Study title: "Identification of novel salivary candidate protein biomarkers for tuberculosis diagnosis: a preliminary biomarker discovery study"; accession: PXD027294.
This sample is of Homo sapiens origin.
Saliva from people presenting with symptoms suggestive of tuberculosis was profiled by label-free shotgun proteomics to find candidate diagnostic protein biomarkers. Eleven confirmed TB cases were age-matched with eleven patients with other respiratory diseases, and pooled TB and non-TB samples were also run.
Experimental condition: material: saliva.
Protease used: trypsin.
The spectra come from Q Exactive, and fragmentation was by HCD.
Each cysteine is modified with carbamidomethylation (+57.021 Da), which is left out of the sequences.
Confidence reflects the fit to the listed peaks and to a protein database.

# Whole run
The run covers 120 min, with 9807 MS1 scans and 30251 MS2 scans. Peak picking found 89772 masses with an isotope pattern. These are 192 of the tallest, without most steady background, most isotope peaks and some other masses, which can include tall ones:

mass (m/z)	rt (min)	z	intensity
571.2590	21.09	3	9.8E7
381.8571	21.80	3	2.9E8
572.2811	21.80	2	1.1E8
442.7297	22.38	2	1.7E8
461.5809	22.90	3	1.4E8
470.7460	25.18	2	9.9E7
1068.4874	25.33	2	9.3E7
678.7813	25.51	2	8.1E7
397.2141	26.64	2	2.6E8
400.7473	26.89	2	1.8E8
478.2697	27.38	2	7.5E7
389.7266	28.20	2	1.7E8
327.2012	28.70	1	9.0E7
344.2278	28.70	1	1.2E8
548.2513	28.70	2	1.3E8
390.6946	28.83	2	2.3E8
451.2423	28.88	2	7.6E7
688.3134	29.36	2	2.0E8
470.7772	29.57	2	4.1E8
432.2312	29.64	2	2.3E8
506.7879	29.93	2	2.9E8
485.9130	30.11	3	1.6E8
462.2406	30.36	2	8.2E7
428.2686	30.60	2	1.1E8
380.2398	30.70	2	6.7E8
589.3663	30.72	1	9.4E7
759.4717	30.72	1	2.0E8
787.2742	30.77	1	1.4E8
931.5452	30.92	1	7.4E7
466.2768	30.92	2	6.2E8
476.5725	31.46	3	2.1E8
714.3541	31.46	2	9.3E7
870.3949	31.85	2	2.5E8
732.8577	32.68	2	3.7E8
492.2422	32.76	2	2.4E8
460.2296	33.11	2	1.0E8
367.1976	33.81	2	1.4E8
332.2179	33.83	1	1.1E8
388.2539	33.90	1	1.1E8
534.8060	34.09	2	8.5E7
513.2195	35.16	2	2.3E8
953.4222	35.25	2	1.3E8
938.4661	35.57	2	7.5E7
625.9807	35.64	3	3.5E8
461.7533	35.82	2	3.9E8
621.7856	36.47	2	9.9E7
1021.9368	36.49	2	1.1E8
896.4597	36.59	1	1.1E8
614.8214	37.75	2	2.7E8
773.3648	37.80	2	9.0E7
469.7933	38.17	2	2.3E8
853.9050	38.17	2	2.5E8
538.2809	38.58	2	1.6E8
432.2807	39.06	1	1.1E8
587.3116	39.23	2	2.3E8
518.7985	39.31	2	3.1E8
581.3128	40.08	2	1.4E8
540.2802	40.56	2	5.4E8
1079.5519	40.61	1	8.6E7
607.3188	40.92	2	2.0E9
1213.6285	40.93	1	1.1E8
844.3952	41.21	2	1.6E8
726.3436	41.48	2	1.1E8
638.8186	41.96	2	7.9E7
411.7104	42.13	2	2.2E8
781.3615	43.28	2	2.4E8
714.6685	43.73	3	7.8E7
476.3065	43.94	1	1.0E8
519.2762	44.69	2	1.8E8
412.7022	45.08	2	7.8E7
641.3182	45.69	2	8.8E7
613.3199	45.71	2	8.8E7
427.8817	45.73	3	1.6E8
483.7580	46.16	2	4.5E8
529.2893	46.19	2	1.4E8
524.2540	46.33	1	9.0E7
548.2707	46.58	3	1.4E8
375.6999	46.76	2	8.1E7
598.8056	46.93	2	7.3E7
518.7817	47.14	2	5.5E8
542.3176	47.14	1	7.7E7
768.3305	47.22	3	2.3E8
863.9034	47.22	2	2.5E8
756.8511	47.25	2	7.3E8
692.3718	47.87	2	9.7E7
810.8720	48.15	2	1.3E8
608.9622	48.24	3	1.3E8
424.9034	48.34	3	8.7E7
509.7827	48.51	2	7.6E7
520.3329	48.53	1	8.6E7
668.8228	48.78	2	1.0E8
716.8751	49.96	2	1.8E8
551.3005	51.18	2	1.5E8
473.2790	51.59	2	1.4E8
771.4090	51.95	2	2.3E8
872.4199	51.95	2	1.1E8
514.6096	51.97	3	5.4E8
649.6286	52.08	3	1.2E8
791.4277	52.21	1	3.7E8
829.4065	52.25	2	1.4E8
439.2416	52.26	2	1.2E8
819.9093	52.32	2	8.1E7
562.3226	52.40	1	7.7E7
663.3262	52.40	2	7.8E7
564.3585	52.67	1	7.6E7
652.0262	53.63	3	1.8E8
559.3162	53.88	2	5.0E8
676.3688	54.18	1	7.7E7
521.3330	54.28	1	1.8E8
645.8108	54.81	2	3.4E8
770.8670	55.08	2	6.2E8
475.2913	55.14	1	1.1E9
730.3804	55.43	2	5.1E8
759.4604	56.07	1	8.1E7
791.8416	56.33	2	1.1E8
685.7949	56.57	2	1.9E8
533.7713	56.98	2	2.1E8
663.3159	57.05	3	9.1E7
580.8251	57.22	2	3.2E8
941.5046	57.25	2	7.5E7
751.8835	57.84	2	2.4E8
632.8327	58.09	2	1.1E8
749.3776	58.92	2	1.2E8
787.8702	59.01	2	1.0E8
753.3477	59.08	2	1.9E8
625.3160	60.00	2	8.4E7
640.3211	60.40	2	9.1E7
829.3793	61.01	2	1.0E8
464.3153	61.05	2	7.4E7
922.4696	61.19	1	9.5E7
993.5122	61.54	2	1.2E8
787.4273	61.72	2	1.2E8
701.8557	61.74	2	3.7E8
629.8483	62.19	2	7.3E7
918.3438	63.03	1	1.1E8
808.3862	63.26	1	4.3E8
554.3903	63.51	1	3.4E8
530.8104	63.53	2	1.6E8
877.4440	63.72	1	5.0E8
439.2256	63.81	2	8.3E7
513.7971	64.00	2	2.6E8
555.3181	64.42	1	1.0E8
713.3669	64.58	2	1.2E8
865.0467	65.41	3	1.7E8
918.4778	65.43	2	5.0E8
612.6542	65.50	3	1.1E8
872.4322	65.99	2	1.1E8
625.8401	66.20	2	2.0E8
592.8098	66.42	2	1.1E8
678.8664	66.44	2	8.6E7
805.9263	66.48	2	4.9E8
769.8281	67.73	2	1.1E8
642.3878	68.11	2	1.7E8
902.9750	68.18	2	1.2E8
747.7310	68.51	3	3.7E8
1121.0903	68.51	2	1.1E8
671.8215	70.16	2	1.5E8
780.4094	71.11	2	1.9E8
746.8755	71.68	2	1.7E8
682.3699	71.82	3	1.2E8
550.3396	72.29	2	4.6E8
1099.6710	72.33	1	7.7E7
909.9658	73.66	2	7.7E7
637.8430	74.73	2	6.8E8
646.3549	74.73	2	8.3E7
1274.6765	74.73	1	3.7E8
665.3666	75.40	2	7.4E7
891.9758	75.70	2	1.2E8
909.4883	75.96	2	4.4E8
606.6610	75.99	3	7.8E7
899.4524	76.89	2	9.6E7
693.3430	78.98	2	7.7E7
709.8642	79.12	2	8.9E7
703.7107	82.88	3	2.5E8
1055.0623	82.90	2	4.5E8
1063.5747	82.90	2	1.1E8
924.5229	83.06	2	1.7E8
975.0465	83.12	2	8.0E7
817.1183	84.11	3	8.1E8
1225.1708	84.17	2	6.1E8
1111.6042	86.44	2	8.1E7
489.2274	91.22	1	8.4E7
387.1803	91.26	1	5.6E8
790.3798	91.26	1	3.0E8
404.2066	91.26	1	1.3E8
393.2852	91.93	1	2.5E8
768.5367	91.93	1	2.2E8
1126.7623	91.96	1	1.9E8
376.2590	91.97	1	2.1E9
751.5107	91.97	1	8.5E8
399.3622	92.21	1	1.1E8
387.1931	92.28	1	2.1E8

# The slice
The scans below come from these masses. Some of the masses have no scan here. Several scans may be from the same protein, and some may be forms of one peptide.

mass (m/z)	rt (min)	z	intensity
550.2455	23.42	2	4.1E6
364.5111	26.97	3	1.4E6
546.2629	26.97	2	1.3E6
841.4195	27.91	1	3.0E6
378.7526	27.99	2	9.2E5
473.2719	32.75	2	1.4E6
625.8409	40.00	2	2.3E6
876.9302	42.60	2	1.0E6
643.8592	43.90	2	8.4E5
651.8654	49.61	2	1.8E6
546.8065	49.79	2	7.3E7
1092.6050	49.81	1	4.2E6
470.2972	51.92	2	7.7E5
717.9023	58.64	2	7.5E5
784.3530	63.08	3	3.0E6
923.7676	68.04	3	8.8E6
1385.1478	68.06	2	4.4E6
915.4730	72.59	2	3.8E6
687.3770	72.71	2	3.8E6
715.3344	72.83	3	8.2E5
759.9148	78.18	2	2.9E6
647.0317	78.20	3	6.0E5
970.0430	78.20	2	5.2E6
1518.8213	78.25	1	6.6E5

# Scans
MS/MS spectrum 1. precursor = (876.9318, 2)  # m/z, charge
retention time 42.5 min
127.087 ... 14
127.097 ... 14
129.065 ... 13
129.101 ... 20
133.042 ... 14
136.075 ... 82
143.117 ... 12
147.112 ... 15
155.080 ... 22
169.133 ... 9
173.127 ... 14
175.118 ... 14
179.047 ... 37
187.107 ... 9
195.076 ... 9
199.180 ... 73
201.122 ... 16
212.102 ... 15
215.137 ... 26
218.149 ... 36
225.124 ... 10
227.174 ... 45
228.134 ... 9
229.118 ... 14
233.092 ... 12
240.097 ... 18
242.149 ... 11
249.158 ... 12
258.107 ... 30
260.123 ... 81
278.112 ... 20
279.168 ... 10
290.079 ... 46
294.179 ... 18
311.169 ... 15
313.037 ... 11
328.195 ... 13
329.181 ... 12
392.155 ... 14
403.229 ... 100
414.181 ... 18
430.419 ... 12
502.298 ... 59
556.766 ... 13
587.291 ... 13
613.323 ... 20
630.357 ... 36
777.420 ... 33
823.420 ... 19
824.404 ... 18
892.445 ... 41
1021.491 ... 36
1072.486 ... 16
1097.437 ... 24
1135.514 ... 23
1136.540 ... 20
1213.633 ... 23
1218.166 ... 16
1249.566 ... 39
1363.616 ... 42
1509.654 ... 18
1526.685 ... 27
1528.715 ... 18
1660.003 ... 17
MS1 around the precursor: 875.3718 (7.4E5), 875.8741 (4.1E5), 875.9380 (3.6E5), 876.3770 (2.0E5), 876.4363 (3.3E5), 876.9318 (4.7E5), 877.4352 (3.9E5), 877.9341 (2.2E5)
Best hit: IIYNNNEDFQVGQAK (99%)
From: Transketolase (TKT, P29401)
Explained peaks: [(403.229, "y4"), (136.075, "immonium Y"), (199.180, "a2"), (502.298, "y5"), (227.174, "b2"), (1363.616, "y12"), (892.445, "y8"), (1249.566, "y11"), (1021.491, "y9"), (630.357, "y6"), (218.149, "y2"), (777.420, "y7"), (1526.685, "y13"), (129.101, "y1-H2O"), (278.112, "internal YN"), (613.323, "y6-NH3"), (1509.654, "y13-NH3"), (201.122, "y2-NH3"), (147.112, "y1"), (392.155, "internal YNN"), (328.195, "y3-H2O"), (329.181, "y3-NH3"), (228.134, "internal QV")]

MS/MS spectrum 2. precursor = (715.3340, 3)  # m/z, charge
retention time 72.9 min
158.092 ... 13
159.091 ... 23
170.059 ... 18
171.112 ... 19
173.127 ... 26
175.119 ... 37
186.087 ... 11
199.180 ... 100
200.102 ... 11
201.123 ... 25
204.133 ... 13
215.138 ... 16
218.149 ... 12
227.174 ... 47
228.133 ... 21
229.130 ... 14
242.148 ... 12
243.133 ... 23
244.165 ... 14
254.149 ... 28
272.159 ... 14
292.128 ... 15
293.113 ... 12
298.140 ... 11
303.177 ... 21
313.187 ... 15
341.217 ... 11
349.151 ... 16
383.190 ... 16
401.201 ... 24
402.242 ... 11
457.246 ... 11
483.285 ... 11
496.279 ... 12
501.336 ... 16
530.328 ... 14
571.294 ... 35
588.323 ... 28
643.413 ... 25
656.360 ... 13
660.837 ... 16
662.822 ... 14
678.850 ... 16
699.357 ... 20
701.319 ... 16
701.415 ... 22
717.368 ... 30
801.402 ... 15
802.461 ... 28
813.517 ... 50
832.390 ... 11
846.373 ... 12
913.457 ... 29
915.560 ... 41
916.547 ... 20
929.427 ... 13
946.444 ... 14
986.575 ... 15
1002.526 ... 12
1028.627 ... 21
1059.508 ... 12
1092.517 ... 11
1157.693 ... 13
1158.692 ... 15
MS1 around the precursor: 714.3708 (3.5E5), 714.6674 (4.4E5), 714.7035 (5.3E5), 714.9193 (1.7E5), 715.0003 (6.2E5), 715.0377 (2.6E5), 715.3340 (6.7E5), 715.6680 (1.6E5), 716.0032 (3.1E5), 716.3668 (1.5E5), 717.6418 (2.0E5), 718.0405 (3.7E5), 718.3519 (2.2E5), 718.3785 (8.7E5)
Best hit: RSSSFHVSM[Oxidation]DFLEDPSQR with an M+3 precursor (20%); TDDYLDQPCYETINRIK (15%); none of these (65%)
From: Sodium channel protein type 1 subunit alpha (SCN1A, P35498), if the peptide is right
Explained peaks, assuming the first: [(175.119, "y1"), (401.201, "b7²⁺"), (303.177, "y2"), (801.402, "b7"), (158.092, "y1-NH3")]

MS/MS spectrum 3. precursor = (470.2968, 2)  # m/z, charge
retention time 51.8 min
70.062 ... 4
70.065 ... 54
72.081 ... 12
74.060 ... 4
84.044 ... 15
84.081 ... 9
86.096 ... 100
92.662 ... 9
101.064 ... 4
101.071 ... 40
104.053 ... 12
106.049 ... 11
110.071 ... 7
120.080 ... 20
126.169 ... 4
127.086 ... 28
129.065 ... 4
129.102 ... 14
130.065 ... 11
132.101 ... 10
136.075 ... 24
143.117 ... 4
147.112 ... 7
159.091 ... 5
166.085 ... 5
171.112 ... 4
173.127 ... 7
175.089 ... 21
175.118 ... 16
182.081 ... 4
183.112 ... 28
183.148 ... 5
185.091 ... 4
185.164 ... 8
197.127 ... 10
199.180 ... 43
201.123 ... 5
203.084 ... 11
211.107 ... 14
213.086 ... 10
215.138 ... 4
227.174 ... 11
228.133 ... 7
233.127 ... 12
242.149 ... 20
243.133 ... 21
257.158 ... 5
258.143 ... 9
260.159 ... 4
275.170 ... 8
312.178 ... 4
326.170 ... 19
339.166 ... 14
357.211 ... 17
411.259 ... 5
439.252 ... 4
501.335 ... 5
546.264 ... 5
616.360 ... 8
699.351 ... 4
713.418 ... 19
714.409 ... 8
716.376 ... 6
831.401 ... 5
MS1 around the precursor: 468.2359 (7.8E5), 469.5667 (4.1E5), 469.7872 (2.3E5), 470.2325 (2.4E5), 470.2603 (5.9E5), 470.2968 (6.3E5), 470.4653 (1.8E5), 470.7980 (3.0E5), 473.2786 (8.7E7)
Best hit: LLPDLIQK (75%); none of these (25%)
From: Puromycin-sensitive aminopeptidase (NPEPPS, P55786), if the peptide is right
Explained peaks: [(86.096, "immonium L/I"), (70.065, "immonium P"), (199.180, "a2"), (101.071, "immonium Q"), (713.418, "y6"), (326.170, "internal LPD"), (357.211, "y6²⁺"), (84.044, "immonium Q-NH3"), (129.102, "y1-H2O"), (227.174, "b2"), (258.143, "y2-NH3"), (84.081, "immonium K-NH3"), (275.170, "y2"), (616.360, "y5"), (147.112, "y1"), (411.259, "a4"), (501.335, "y4"), (257.158, "y2-H2O"), (439.252, "b4")]

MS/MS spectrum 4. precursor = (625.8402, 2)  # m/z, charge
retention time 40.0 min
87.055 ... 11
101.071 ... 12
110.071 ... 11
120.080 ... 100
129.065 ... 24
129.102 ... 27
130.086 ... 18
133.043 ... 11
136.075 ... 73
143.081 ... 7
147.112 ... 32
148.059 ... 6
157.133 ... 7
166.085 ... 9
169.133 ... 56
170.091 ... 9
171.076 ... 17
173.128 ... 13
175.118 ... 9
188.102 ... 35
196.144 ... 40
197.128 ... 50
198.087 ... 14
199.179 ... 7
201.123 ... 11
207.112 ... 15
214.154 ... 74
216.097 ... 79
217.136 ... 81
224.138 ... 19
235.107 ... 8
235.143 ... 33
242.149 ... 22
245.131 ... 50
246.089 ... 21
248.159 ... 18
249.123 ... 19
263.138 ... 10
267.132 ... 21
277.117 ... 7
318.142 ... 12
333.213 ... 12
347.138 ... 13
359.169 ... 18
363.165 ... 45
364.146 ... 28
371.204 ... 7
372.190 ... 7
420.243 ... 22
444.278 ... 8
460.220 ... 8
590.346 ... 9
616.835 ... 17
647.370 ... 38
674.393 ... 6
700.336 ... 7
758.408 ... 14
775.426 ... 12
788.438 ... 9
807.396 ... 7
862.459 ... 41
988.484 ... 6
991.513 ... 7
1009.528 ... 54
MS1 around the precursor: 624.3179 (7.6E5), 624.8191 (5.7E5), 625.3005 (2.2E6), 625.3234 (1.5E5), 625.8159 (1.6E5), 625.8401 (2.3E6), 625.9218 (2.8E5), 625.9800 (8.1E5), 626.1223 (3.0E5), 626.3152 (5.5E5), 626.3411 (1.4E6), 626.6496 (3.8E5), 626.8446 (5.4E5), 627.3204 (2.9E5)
Best hit: QIFSQGGISSVK (99%)
From: Protein-glutamine gamma-glutamyltransferase E (TGM3, Q08188)
Explained peaks: [(120.080, "immonium F"), (214.154, "a2"), (1009.528, "y10"), (363.165, "internal FSQ"), (862.459, "y9"), (647.370, "y7"), (147.112, "y1"), (129.102, "y1-H2O"), (420.243, "y4"), (242.149, "b2"), (224.138, "b2-H2O"), (130.086, "y1-NH3"), (616.835, "p-H2O²⁺"), (758.408, "y8-NH3"), (775.426, "y8"), (101.071, "a1"), (333.213, "y3"), (590.346, "y6"), (372.190, "b3-NH3"), (371.204, "b3-H2O"), (991.513, "y10-H2O"), (700.336, "b7-H2O")]

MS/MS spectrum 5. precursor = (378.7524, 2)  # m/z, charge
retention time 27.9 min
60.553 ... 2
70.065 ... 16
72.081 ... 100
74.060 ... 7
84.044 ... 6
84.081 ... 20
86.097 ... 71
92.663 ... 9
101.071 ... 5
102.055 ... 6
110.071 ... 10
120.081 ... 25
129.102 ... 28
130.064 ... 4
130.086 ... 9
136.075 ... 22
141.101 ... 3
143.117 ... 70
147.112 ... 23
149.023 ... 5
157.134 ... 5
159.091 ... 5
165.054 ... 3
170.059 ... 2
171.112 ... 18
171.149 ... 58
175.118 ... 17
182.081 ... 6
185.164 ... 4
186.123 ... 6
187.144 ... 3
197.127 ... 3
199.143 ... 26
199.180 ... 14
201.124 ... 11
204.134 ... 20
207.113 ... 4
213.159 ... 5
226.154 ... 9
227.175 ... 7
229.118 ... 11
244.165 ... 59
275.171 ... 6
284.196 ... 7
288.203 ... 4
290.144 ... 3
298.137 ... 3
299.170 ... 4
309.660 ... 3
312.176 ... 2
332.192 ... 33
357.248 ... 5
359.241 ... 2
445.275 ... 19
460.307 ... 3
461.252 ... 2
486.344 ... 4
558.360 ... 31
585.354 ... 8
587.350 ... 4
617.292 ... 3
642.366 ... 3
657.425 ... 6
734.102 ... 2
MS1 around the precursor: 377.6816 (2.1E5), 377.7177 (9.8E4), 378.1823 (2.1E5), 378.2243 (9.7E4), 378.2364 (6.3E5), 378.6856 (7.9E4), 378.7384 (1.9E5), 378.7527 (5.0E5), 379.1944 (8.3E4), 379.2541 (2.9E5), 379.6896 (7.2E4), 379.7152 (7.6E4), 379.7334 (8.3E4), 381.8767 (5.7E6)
Best hit: VVIIGAGK (99%)
From: Neutral alpha-glucosidase AB (GANAB, Q14697)
Explained peaks: [(72.081, "immonium V"), (86.097, "immonium L/I"), (143.117, "internal IG-CO"), (171.149, "a2"), (332.192, "y4"), (558.360, "y6"), (129.102, "y1-H2O"), (199.143, "b2"), (147.112, "y1"), (204.134, "y2"), (84.081, "immonium K-NH3"), (445.275, "y5"), (171.112, "internal IG"), (199.180, "internal II-CO"), (130.086, "y1-NH3"), (227.175, "internal II"), (284.196, "internal IIG"), (275.171, "y3"), (186.123, "y2-H2O"), (657.425, "y7"), (213.159, "internal VI"), (185.164, "internal VI-CO"), (299.170, "internal IGAG")]

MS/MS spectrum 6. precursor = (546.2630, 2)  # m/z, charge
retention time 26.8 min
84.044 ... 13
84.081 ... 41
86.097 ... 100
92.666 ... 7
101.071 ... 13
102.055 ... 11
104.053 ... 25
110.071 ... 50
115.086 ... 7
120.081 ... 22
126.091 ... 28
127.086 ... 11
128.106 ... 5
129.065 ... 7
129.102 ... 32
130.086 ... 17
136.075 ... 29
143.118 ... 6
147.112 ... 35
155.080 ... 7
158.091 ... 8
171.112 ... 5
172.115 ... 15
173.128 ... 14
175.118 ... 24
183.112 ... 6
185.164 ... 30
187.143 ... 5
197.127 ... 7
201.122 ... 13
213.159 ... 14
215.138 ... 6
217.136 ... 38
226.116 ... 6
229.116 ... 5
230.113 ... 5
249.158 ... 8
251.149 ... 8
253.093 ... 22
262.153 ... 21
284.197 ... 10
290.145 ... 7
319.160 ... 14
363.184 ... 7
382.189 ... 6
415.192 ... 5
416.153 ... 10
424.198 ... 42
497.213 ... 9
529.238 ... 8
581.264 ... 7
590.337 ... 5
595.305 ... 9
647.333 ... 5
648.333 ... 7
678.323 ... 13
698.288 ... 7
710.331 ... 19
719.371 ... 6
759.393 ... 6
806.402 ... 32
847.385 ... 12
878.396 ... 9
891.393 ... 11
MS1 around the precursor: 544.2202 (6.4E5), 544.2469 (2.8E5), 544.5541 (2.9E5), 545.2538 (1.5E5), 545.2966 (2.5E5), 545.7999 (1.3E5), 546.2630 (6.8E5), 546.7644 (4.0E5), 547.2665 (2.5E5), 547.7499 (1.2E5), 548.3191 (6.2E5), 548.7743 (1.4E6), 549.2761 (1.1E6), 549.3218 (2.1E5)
Best hit: MLHDYIGDK (99%)
From: Puromycin-sensitive aminopeptidase (NPEPPS, P55786) (or a close relative)
Explained peaks: [(86.097, "immonium L/I"), (110.071, "immonium H"), (424.198, "y7²⁺"), (84.081, "immonium K-NH3"), (217.136, "a2"), (147.112, "y1"), (129.102, "y1-H2O"), (136.075, "immonium Y"), (104.053, "immonium M"), (253.093, "internal HD"), (710.331, "y6"), (130.086, "y1-NH3"), (319.160, "y3"), (847.385, "y7"), (416.153, "internal HDY"), (595.305, "y5"), (497.213, "b4"), (529.238, "internal LHDY"), (251.149, "internal LH"), (382.189, "b3"), (143.118, "internal IG-CO"), (415.192, "y7-H2O²⁺"), (171.112, "internal IG")]

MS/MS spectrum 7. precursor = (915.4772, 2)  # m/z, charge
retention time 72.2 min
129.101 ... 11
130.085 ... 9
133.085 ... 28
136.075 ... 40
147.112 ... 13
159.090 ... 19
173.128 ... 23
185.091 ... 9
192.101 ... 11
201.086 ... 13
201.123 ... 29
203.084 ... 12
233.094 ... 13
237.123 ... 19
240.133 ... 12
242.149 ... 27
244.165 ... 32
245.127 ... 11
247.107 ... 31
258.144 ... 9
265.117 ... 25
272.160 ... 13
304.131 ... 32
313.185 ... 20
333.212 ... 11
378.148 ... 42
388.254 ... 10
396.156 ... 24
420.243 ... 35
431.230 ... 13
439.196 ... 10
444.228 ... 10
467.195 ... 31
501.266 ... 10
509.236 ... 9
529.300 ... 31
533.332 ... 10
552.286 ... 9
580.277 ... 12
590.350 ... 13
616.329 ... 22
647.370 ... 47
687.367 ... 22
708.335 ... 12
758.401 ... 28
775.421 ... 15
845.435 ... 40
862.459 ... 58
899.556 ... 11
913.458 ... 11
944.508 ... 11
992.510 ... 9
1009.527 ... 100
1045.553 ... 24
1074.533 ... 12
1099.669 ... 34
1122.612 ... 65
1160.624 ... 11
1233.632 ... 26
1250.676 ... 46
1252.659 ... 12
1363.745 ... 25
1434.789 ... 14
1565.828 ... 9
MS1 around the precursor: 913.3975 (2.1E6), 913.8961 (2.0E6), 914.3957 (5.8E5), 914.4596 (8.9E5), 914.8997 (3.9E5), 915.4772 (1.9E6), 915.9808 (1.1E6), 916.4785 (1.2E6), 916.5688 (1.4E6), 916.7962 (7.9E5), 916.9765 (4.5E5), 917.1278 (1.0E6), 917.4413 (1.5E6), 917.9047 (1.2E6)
Against scan 4, this peptide measures about 579.27 Da heavier. Recurring here: that scan's y1, y3, y4, y6, y7, y8, y9 and y10.
Best hit: YTMALQIFSQGGISSVK (99%)
From: Protein-glutamine gamma-glutamyltransferase E (TGM3, Q08188)
Explained peaks: [(1009.527, "y10"), (1122.612, "y11"), (862.459, "y9"), (647.370, "y7"), (1250.676, "y12"), (378.148, "b3-H2O"), (845.435, "y9-NH3"), (136.075, "immonium Y"), (420.243, "y4"), (304.131, "internal TMA"), (247.107, "b2-H2O"), (467.195, "b4"), (201.123, "internal IS"), (758.401, "y8-NH3"), (242.149, "internal LQ"), (1233.632, "y12-NH3"), (1363.745, "y13"), (265.117, "b2"), (396.156, "b3"), (173.128, "internal IS-CO"), (313.185, "internal ALQ"), (237.123, "a2"), (775.421, "y8"), (1434.789, "y14"), (147.112, "y1"), (590.350, "y6"), (233.094, "internal TM"), (240.133, "internal GIS-H2O"), (708.335, "b6"), (203.084, "internal MA"), (580.277, "b5"), (129.101, "y1-H2O"), (333.212, "y3"), (533.332, "y5"), (444.228, "internal MALQ"), (439.196, "a4"), (1565.828, "y15"), (130.085, "y1-NH3"), (552.286, "a5"), (258.144, "internal GIS")]

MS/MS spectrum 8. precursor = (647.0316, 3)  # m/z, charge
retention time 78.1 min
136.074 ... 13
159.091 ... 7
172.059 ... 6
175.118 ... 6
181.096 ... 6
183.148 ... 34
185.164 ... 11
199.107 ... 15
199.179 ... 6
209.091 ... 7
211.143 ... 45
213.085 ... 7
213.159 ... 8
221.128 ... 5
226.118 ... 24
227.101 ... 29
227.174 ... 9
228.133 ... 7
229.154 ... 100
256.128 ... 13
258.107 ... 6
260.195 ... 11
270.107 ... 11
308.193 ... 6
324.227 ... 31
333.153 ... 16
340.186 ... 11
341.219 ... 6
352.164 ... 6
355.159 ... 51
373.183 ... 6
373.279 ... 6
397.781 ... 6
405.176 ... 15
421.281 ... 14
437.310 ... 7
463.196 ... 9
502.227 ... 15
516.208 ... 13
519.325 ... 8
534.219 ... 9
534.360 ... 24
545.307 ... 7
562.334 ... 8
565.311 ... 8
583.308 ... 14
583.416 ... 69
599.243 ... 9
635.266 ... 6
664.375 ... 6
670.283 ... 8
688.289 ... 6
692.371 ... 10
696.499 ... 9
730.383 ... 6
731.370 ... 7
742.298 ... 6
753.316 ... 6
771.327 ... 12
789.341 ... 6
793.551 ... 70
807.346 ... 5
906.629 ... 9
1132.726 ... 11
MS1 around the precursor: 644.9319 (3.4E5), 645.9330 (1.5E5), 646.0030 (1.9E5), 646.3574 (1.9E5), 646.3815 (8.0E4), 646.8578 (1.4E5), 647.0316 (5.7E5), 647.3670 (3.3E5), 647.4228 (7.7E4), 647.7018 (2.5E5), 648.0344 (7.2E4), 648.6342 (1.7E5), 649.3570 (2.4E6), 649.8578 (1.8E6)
Best hit: ATTPDGYTPELPLPLIIK (90%)
From: Desmocollin-2 (DSC2, Q02487)
Explained peaks: [(793.551, "y7"), (583.416, "y5"), (324.227, "internal LPL"), (534.360, "internal PLPLI"), (421.281, "internal LPLP"), (136.074, "immonium Y"), (256.128, "b3-H2O"), (260.195, "y2"), (1132.726, "y10"), (270.107, "internal PDG"), (340.186, "internal PEL"), (534.219, "internal PDGYT"), (696.499, "y6"), (906.629, "y8"), (437.310, "internal LPLI"), (789.341, "b8-H2O"), (308.193, "internal PLP"), (373.279, "y3"), (688.289, "b7-H2O"), (807.346, "b8")]

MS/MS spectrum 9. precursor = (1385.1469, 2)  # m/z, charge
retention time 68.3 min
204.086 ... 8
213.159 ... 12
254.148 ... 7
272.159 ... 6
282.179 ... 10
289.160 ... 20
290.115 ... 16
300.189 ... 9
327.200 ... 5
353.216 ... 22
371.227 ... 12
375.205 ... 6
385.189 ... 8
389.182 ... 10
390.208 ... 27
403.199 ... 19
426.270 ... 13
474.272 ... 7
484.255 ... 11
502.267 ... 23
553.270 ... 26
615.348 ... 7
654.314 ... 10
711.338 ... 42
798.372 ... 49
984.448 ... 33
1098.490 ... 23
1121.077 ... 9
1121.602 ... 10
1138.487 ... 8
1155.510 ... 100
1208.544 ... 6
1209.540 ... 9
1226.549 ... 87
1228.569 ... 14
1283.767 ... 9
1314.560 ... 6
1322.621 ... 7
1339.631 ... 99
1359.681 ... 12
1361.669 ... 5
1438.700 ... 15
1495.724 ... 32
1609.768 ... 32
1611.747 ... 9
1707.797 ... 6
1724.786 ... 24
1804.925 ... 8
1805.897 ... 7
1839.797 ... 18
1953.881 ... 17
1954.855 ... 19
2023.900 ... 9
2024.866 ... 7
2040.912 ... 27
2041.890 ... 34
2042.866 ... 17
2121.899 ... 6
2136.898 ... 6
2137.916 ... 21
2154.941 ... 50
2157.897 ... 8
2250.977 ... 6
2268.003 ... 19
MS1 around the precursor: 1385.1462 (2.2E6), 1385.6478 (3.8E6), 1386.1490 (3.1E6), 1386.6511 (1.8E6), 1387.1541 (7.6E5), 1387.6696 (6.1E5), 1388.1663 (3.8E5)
Best hit: VLSAMINSNDDNGVLAGNWSGTYTGGR (99%)
From: Protein-glutamine gamma-glutamyltransferase E (TGM3, Q08188)
Explained peaks: [(1155.510, "y11"), (1339.631, "y13"), (1226.549, "y12"), (2154.941, "y21"), (798.372, "y8"), (711.338, "y7"), (984.448, "y9"), (1495.724, "y15"), (1609.768, "y16"), (2040.912, "y20"), (390.208, "y4"), (553.270, "y5"), (1724.786, "y17"), (502.267, "b5"), (1098.490, "y10"), (353.216, "b4-H2O"), (2137.916, "y21-NH3"), (289.160, "y3"), (403.199, "internal LSAM"), (2268.003, "y22"), (1839.797, "y18"), (290.115, "internal SAM"), (1438.700, "y14"), (371.227, "b4"), (213.159, "b2"), (484.255, "b5-H2O"), (282.179, "b3-H2O"), (654.314, "y6"), (300.189, "b3"), (1138.487, "y11-NH3"), (615.348, "b6"), (474.272, "a5"), (254.148, "internal LSA-H2O"), (2250.977, "y22-NH3"), (2136.898, "y21-H2O"), (272.159, "internal LSA"), (1314.560, "b13-NH3"), (1208.544, "y12-H2O")]

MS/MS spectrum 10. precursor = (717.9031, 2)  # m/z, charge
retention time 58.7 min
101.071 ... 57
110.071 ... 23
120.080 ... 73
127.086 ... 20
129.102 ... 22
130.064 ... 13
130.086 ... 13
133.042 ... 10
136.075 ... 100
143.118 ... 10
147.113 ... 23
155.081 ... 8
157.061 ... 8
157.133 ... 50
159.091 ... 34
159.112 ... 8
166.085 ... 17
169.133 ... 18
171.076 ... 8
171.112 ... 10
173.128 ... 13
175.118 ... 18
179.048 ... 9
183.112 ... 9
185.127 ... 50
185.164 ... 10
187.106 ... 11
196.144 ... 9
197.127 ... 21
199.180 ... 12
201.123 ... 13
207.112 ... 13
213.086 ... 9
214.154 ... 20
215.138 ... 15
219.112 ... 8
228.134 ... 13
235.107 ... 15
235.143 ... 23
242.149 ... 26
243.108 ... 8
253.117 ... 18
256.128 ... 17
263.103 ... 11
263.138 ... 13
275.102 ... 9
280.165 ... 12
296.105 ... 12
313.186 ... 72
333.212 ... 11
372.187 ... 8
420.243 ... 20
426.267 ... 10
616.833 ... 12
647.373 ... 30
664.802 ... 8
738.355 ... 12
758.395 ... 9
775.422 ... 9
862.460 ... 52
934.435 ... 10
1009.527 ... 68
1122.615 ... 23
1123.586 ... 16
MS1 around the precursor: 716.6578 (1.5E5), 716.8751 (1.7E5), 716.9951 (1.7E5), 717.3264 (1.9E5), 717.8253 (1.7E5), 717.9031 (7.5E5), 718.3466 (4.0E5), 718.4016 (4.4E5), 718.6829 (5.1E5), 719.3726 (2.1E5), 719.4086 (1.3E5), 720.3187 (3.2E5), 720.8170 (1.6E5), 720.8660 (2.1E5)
Relative to scan 4, the neutral mass is about 184.13 Da heavier. The peaks in common include scan 4's y1, y3, y4, y7, y8, y9 and y10. Shifted by that mass: scan 4's b2 to 426.267 (b4 here).
Best hit: ALQIFSQGGISSVK (99%)
From: Protein-glutamine gamma-glutamyltransferase E (TGM3, Q08188)
Explained peaks: [(120.080, "immonium F"), (313.186, "b3"), (1009.527, "y10"), (101.071, "immonium Q"), (862.460, "y9"), (157.133, "a2"), (185.127, "b2"), (647.373, "y7"), (242.149, "internal LQ"), (1122.615, "y11"), (147.113, "y1"), (129.102, "y1-H2O"), (214.154, "internal LQ-CO"), (420.243, "y4"), (235.107, "internal FS"), (207.112, "internal FS-CO"), (201.123, "internal IS"), (130.086, "y1-NH3"), (173.128, "internal IS-CO"), (228.134, "internal GGI"), (616.833, "y12-H2O²⁺"), (333.212, "y3"), (187.106, "internal SV"), (171.112, "internal GI"), (426.267, "b4"), (143.118, "internal GI-CO"), (775.422, "y8"), (758.395, "y8-NH3"), (183.112, "internal IS-H2O"), (243.108, "internal QGG"), (159.112, "internal SV-CO")]

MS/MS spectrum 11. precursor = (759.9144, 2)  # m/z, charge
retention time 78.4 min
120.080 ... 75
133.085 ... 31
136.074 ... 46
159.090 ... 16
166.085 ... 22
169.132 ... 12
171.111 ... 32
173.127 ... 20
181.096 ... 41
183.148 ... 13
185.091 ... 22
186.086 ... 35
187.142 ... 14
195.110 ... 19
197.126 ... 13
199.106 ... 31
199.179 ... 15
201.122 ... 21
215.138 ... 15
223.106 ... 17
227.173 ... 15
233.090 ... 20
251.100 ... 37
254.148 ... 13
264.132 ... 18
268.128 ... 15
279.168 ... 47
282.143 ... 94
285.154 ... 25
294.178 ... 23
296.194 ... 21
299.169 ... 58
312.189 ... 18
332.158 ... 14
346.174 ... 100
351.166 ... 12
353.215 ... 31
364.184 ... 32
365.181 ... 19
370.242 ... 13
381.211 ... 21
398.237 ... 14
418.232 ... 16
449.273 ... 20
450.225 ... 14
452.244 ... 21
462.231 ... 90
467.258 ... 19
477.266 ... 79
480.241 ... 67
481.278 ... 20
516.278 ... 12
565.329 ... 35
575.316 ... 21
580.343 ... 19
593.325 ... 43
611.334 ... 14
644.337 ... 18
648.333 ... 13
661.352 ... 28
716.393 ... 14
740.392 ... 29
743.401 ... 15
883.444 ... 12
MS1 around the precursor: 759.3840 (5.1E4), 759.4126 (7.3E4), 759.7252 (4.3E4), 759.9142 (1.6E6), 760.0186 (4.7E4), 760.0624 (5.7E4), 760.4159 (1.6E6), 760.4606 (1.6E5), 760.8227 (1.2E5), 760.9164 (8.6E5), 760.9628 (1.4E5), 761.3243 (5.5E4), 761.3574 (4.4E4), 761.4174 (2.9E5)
Best hit: YSIIGQVPPSPTLF (85%); none of these (15%)
From: Desmocollin-2 (DSC2, Q02487)
Explained peaks: [(346.174, "b3-H2O"), (282.143, "internal PPS"), (477.266, "b4"), (120.080, "immonium F"), (480.241, "internal PPSPT"), (299.169, "internal IGQ"), (279.168, "y2"), (136.074, "immonium Y"), (593.325, "internal PPSPTL"), (251.100, "b2"), (364.184, "b3"), (740.392, "y7-H2O"), (661.352, "y6"), (285.154, "internal GQV"), (294.178, "internal VPP"), (166.085, "y1"), (381.211, "internal VPPS"), (233.090, "b2-H2O"), (449.273, "a4"), (644.337, "b6-H2O"), (264.132, "internal PPS-H2O"), (312.189, "internal PTL"), (223.106, "a2"), (743.401, "b7-H2O"), (398.237, "internal IGQV"), (516.278, "b5-H2O")]

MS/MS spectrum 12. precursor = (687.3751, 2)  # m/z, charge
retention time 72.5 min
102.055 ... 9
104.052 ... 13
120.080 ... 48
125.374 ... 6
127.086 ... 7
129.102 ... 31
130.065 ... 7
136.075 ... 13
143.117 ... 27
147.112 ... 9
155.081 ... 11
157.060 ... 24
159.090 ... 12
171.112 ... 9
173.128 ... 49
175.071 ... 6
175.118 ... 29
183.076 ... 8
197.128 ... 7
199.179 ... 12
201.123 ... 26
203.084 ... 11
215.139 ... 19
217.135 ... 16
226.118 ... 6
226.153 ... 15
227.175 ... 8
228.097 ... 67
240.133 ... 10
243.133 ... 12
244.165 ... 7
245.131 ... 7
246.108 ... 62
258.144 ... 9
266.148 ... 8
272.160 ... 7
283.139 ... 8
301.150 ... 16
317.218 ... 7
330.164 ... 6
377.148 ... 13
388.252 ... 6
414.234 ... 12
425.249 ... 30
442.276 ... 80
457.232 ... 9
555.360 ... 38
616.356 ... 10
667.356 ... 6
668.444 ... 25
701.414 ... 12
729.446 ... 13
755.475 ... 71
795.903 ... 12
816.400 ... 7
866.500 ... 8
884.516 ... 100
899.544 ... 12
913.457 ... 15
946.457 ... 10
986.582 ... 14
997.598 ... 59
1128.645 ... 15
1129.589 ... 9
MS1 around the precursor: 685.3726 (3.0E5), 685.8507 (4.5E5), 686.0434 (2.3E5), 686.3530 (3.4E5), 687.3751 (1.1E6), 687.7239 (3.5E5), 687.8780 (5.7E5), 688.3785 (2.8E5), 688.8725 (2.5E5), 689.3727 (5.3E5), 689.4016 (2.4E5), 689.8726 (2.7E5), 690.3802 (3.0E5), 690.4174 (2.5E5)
Best hit: SSAMLESLLPGIR (99%)
From: Puromycin-sensitive aminopeptidase (NPEPPS, P55786)
Explained peaks: [(884.516, "y8"), (442.276, "y4"), (755.475, "y7"), (228.097, "b3-H2O"), (246.108, "b3"), (997.598, "y9"), (173.128, "internal SL-CO"), (555.360, "y5"), (425.249, "y4-NH3"), (175.118, "y1"), (143.117, "internal GI-CO"), (201.123, "internal SL"), (668.444, "y6"), (157.060, "b2-H2O"), (215.139, "internal LE-CO"), (217.135, "internal ML-CO"), (1128.645, "y10"), (377.148, "b4"), (104.052, "immonium M"), (199.179, "internal LL-CO"), (243.133, "internal LE"), (203.084, "internal AM"), (155.081, "internal PG"), (102.055, "immonium E"), (171.112, "internal GI"), (866.500, "y8-H2O"), (227.175, "internal LL"), (127.086, "internal PG-CO"), (245.131, "internal ML"), (175.071, "b2"), (330.164, "internal LES")]

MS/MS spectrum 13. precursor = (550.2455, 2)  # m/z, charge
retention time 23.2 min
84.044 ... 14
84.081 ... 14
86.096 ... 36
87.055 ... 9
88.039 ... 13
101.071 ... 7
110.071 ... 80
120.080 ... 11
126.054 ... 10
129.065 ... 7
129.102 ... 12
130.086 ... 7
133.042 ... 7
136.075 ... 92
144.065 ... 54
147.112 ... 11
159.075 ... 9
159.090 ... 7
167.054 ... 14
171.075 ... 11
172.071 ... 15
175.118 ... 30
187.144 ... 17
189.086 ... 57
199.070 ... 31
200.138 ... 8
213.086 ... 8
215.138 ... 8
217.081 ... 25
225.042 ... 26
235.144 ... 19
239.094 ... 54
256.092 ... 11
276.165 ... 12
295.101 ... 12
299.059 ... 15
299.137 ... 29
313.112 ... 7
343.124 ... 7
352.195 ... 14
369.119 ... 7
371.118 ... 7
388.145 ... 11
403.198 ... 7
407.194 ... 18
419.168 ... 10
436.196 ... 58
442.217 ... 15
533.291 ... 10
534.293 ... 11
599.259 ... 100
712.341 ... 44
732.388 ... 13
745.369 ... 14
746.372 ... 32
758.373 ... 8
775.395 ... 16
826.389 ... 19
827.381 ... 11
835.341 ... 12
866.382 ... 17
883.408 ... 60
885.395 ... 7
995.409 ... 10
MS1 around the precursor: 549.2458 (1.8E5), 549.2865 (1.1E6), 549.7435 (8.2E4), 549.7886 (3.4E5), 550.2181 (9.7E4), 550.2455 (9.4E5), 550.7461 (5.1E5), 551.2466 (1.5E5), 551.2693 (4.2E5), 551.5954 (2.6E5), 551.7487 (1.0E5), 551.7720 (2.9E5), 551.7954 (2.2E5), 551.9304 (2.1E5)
Best hit: DTGNLYCTR (99%)
From: Desmocollin-2 (DSC2, Q02487)
Explained peaks: [(599.259, "y4"), (136.075, "immonium Y"), (883.408, "y7"), (436.196, "y3"), (189.086, "a2"), (712.341, "y5"), (86.096, "immonium L/I"), (199.070, "b2-H2O"), (175.118, "y1"), (217.081, "b2"), (826.389, "y6"), (866.382, "y7-NH3"), (172.071, "internal GN"), (88.039, "a1"), (276.165, "y2"), (256.092, "b3-H2O"), (388.145, "b4"), (419.168, "y3-NH3"), (87.055, "immonium N"), (159.075, "internal TG"), (371.118, "b4-NH3"), (133.042, "immonium C(cam)")]

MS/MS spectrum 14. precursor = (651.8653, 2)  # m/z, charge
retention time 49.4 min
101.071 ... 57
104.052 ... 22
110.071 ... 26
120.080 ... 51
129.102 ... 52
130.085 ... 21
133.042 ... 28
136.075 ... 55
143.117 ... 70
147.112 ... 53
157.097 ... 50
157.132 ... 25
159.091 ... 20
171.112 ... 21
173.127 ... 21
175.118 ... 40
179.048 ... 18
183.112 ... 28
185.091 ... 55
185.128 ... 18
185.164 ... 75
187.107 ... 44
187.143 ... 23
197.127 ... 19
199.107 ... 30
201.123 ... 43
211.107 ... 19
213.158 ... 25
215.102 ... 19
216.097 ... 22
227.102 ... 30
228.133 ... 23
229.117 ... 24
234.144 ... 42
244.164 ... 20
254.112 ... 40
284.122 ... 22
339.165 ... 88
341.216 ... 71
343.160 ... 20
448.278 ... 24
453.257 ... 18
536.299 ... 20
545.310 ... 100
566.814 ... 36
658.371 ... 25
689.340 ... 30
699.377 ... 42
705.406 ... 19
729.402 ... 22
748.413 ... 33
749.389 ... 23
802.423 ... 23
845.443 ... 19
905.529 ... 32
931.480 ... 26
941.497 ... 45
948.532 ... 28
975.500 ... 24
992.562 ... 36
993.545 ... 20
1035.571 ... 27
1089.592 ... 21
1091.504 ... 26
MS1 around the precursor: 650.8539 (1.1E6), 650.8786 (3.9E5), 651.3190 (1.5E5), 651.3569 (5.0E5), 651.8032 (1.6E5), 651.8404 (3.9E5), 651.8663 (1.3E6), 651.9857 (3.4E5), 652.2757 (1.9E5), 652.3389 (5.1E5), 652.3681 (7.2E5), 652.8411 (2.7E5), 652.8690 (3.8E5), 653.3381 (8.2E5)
Best hit: GLPSSIEK[Carbamyl]TISK (85%); none of these (15%)
From: Immunoglobulin heavy constant gamma 4 (IGHG4, P01861)
Explained peaks: [(143.117, "a2"), (147.112, "y1"), (129.102, "y1-H2O"), (234.144, "y2"), (566.814, "y10²⁺"), (748.413, "y6"), (948.532, "y8"), (1035.571, "y9"), (448.278, "y4"), (130.085, "y1-NH3"), (171.112, "b2")]

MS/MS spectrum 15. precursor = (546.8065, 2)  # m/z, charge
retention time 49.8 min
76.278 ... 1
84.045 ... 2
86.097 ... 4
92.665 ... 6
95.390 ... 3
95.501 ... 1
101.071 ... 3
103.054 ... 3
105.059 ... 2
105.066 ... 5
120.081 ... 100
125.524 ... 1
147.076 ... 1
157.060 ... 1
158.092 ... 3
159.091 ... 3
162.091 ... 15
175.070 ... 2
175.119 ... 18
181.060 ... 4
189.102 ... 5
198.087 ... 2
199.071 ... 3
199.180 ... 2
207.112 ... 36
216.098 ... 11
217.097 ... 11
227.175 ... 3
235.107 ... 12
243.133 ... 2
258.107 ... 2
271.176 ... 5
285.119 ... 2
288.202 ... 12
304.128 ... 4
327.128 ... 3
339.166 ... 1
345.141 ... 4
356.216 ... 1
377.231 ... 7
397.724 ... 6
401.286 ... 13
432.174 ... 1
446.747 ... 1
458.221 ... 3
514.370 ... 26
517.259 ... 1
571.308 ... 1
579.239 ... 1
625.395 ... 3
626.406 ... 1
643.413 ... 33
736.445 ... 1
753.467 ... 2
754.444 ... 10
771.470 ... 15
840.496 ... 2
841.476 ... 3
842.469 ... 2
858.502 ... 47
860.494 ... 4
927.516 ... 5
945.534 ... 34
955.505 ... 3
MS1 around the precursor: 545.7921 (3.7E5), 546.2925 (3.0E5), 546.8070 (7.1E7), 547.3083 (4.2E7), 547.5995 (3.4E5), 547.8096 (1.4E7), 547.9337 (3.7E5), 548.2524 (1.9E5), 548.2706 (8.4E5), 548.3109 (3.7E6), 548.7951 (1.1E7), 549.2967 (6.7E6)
Best hit: FSSQELILR (99%)
From: Protein-glutamine gamma-glutamyltransferase E (TGM3, Q08188)
Explained peaks: [(120.081, "immonium F"), (858.502, "y7"), (207.112, "a2"), (945.534, "y8"), (643.413, "y5"), (514.370, "y4"), (175.119, "y1"), (771.470, "y6"), (401.286, "y3"), (235.107, "b2"), (288.202, "y2"), (217.097, "b2-H2O"), (216.098, "internal SQ"), (754.444, "y6-NH3"), (377.231, "y6-H2O²⁺"), (271.176, "y2-NH3"), (927.516, "y8-H2O"), (345.141, "internal SQE"), (86.097, "immonium L/I"), (304.128, "b3-H2O"), (227.175, "internal LI"), (101.071, "immonium Q"), (458.221, "internal SQEL"), (158.092, "y1-NH3"), (327.128, "internal SQE-H2O"), (841.476, "y7-NH3"), (84.045, "immonium E-H2O"), (199.180, "internal LI-CO"), (258.107, "internal QE"), (840.496, "y7-H2O"), (243.133, "internal EL"), (753.467, "y6-H2O"), (175.070, "internal SS"), (198.087, "internal SQ-H2O"), (356.216, "internal ELI"), (157.060, "internal SS-H2O"), (147.076, "internal SS-CO"), (432.174, "internal SSQE"), (579.239, "b5")]

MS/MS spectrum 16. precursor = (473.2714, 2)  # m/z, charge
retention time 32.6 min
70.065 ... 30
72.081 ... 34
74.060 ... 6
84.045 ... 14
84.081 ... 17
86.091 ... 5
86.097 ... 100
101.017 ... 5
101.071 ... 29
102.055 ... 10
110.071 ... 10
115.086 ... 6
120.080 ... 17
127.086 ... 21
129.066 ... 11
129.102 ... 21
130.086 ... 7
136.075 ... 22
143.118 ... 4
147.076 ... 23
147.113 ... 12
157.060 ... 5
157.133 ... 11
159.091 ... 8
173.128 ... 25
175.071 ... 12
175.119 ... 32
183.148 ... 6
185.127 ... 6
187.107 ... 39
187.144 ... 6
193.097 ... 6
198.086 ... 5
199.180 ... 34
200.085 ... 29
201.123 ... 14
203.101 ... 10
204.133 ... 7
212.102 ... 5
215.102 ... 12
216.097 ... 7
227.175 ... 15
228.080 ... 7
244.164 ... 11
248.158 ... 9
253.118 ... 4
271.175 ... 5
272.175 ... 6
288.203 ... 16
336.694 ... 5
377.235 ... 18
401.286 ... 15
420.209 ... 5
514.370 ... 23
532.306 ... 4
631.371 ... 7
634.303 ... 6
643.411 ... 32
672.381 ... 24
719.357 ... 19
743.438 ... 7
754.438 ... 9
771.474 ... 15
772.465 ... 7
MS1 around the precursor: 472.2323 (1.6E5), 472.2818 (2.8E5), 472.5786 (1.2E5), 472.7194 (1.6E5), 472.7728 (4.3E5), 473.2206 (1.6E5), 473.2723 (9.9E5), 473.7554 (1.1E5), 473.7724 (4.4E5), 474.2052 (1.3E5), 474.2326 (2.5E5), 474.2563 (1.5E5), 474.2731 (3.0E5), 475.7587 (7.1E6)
Compared with scan 15, the neutral mass is about 147.07 Da lighter. Shared peaks include scan 15's y1, y2, y3, y4, y5 and y6.
Best hit: SSQELILR (99%)
From: Protein-glutamine gamma-glutamyltransferase E (TGM3, Q08188)
Explained peaks: [(86.097, "immonium L/I"), (175.119, "y1"), (643.411, "y5"), (101.071, "immonium Q"), (147.076, "a2"), (514.370, "y4"), (377.235, "y6-H2O²⁺"), (288.203, "y2"), (771.474, "y6"), (401.286, "y3"), (84.045, "immonium E-H2O"), (175.071, "b2"), (102.055, "immonium E"), (754.438, "y6-NH3"), (271.175, "y2-NH3"), (157.060, "b2-H2O")]

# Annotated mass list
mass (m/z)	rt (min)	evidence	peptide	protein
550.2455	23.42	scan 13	DTGNLYCTR	DSC2
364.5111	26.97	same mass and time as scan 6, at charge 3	MLHDYIGDK	NPEPPS (or a close relative)
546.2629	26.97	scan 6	MLHDYIGDK	NPEPPS (or a close relative)
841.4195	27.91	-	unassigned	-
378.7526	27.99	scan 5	VVIIGAGK	GANAB
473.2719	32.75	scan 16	SSQELILR	TGM3
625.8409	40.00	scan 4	QIFSQGGISSVK	TGM3
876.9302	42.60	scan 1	IIYNNNEDFQVGQAK	TKT
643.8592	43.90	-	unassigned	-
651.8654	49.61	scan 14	GLPSSIEK[Carbamyl]TISK	IGHG4
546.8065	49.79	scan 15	FSSQELILR	TGM3
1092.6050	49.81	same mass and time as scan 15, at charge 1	FSSQELILR	TGM3
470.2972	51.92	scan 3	LLPDLIQK (uncertain)	NPEPPS, if the peptide is right
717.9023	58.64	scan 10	ALQIFSQGGISSVK	TGM3
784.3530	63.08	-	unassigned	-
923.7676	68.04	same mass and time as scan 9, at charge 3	VLSAMINSNDDNGVLAGNWSGTYTGGR	TGM3
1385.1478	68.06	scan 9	VLSAMINSNDDNGVLAGNWSGTYTGGR	TGM3
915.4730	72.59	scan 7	YTMALQIFSQGGISSVK	TGM3
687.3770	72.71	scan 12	SSAMLESLLPGIR	NPEPPS
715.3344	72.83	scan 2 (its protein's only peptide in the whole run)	RSSSFHVSM[Oxidation]DFLEDPSQR with an M+3 precursor (only a guess)	SCN1A, if the peptide is right (rests on one peptide)
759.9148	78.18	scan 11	YSIIGQVPPSPTLF	DSC2
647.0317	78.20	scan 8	ATTPDGYTPELPLPLIIK	DSC2
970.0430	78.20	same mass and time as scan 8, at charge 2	ATTPDGYTPELPLPLIIK	DSC2
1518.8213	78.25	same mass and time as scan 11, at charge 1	YSIIGQVPPSPTLF	DSC2

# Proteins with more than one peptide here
- Scans 4, 7, 9, 10, 15 and 16: 6 peptides of Protein-glutamine gamma-glutamyltransferase E (TGM3, Q08188). These scans cover residues 25-33, 111-127 and 219-245 of its 693 residues.
- Scans 6 and 12: 2 peptides of Puromycin-sensitive aminopeptidase (NPEPPS, P55786). These scans cover residues 447-455 and 594-606 of its 919 residues. 1 of the peptides could also come from a close relative. Scan 3 may belong here too.
- Scans 8, 11 and 13: 3 peptides of Desmocollin-2 (DSC2, Q02487). These scans cover residues 191-199, 215-232 and 282-295 of its 901 residues.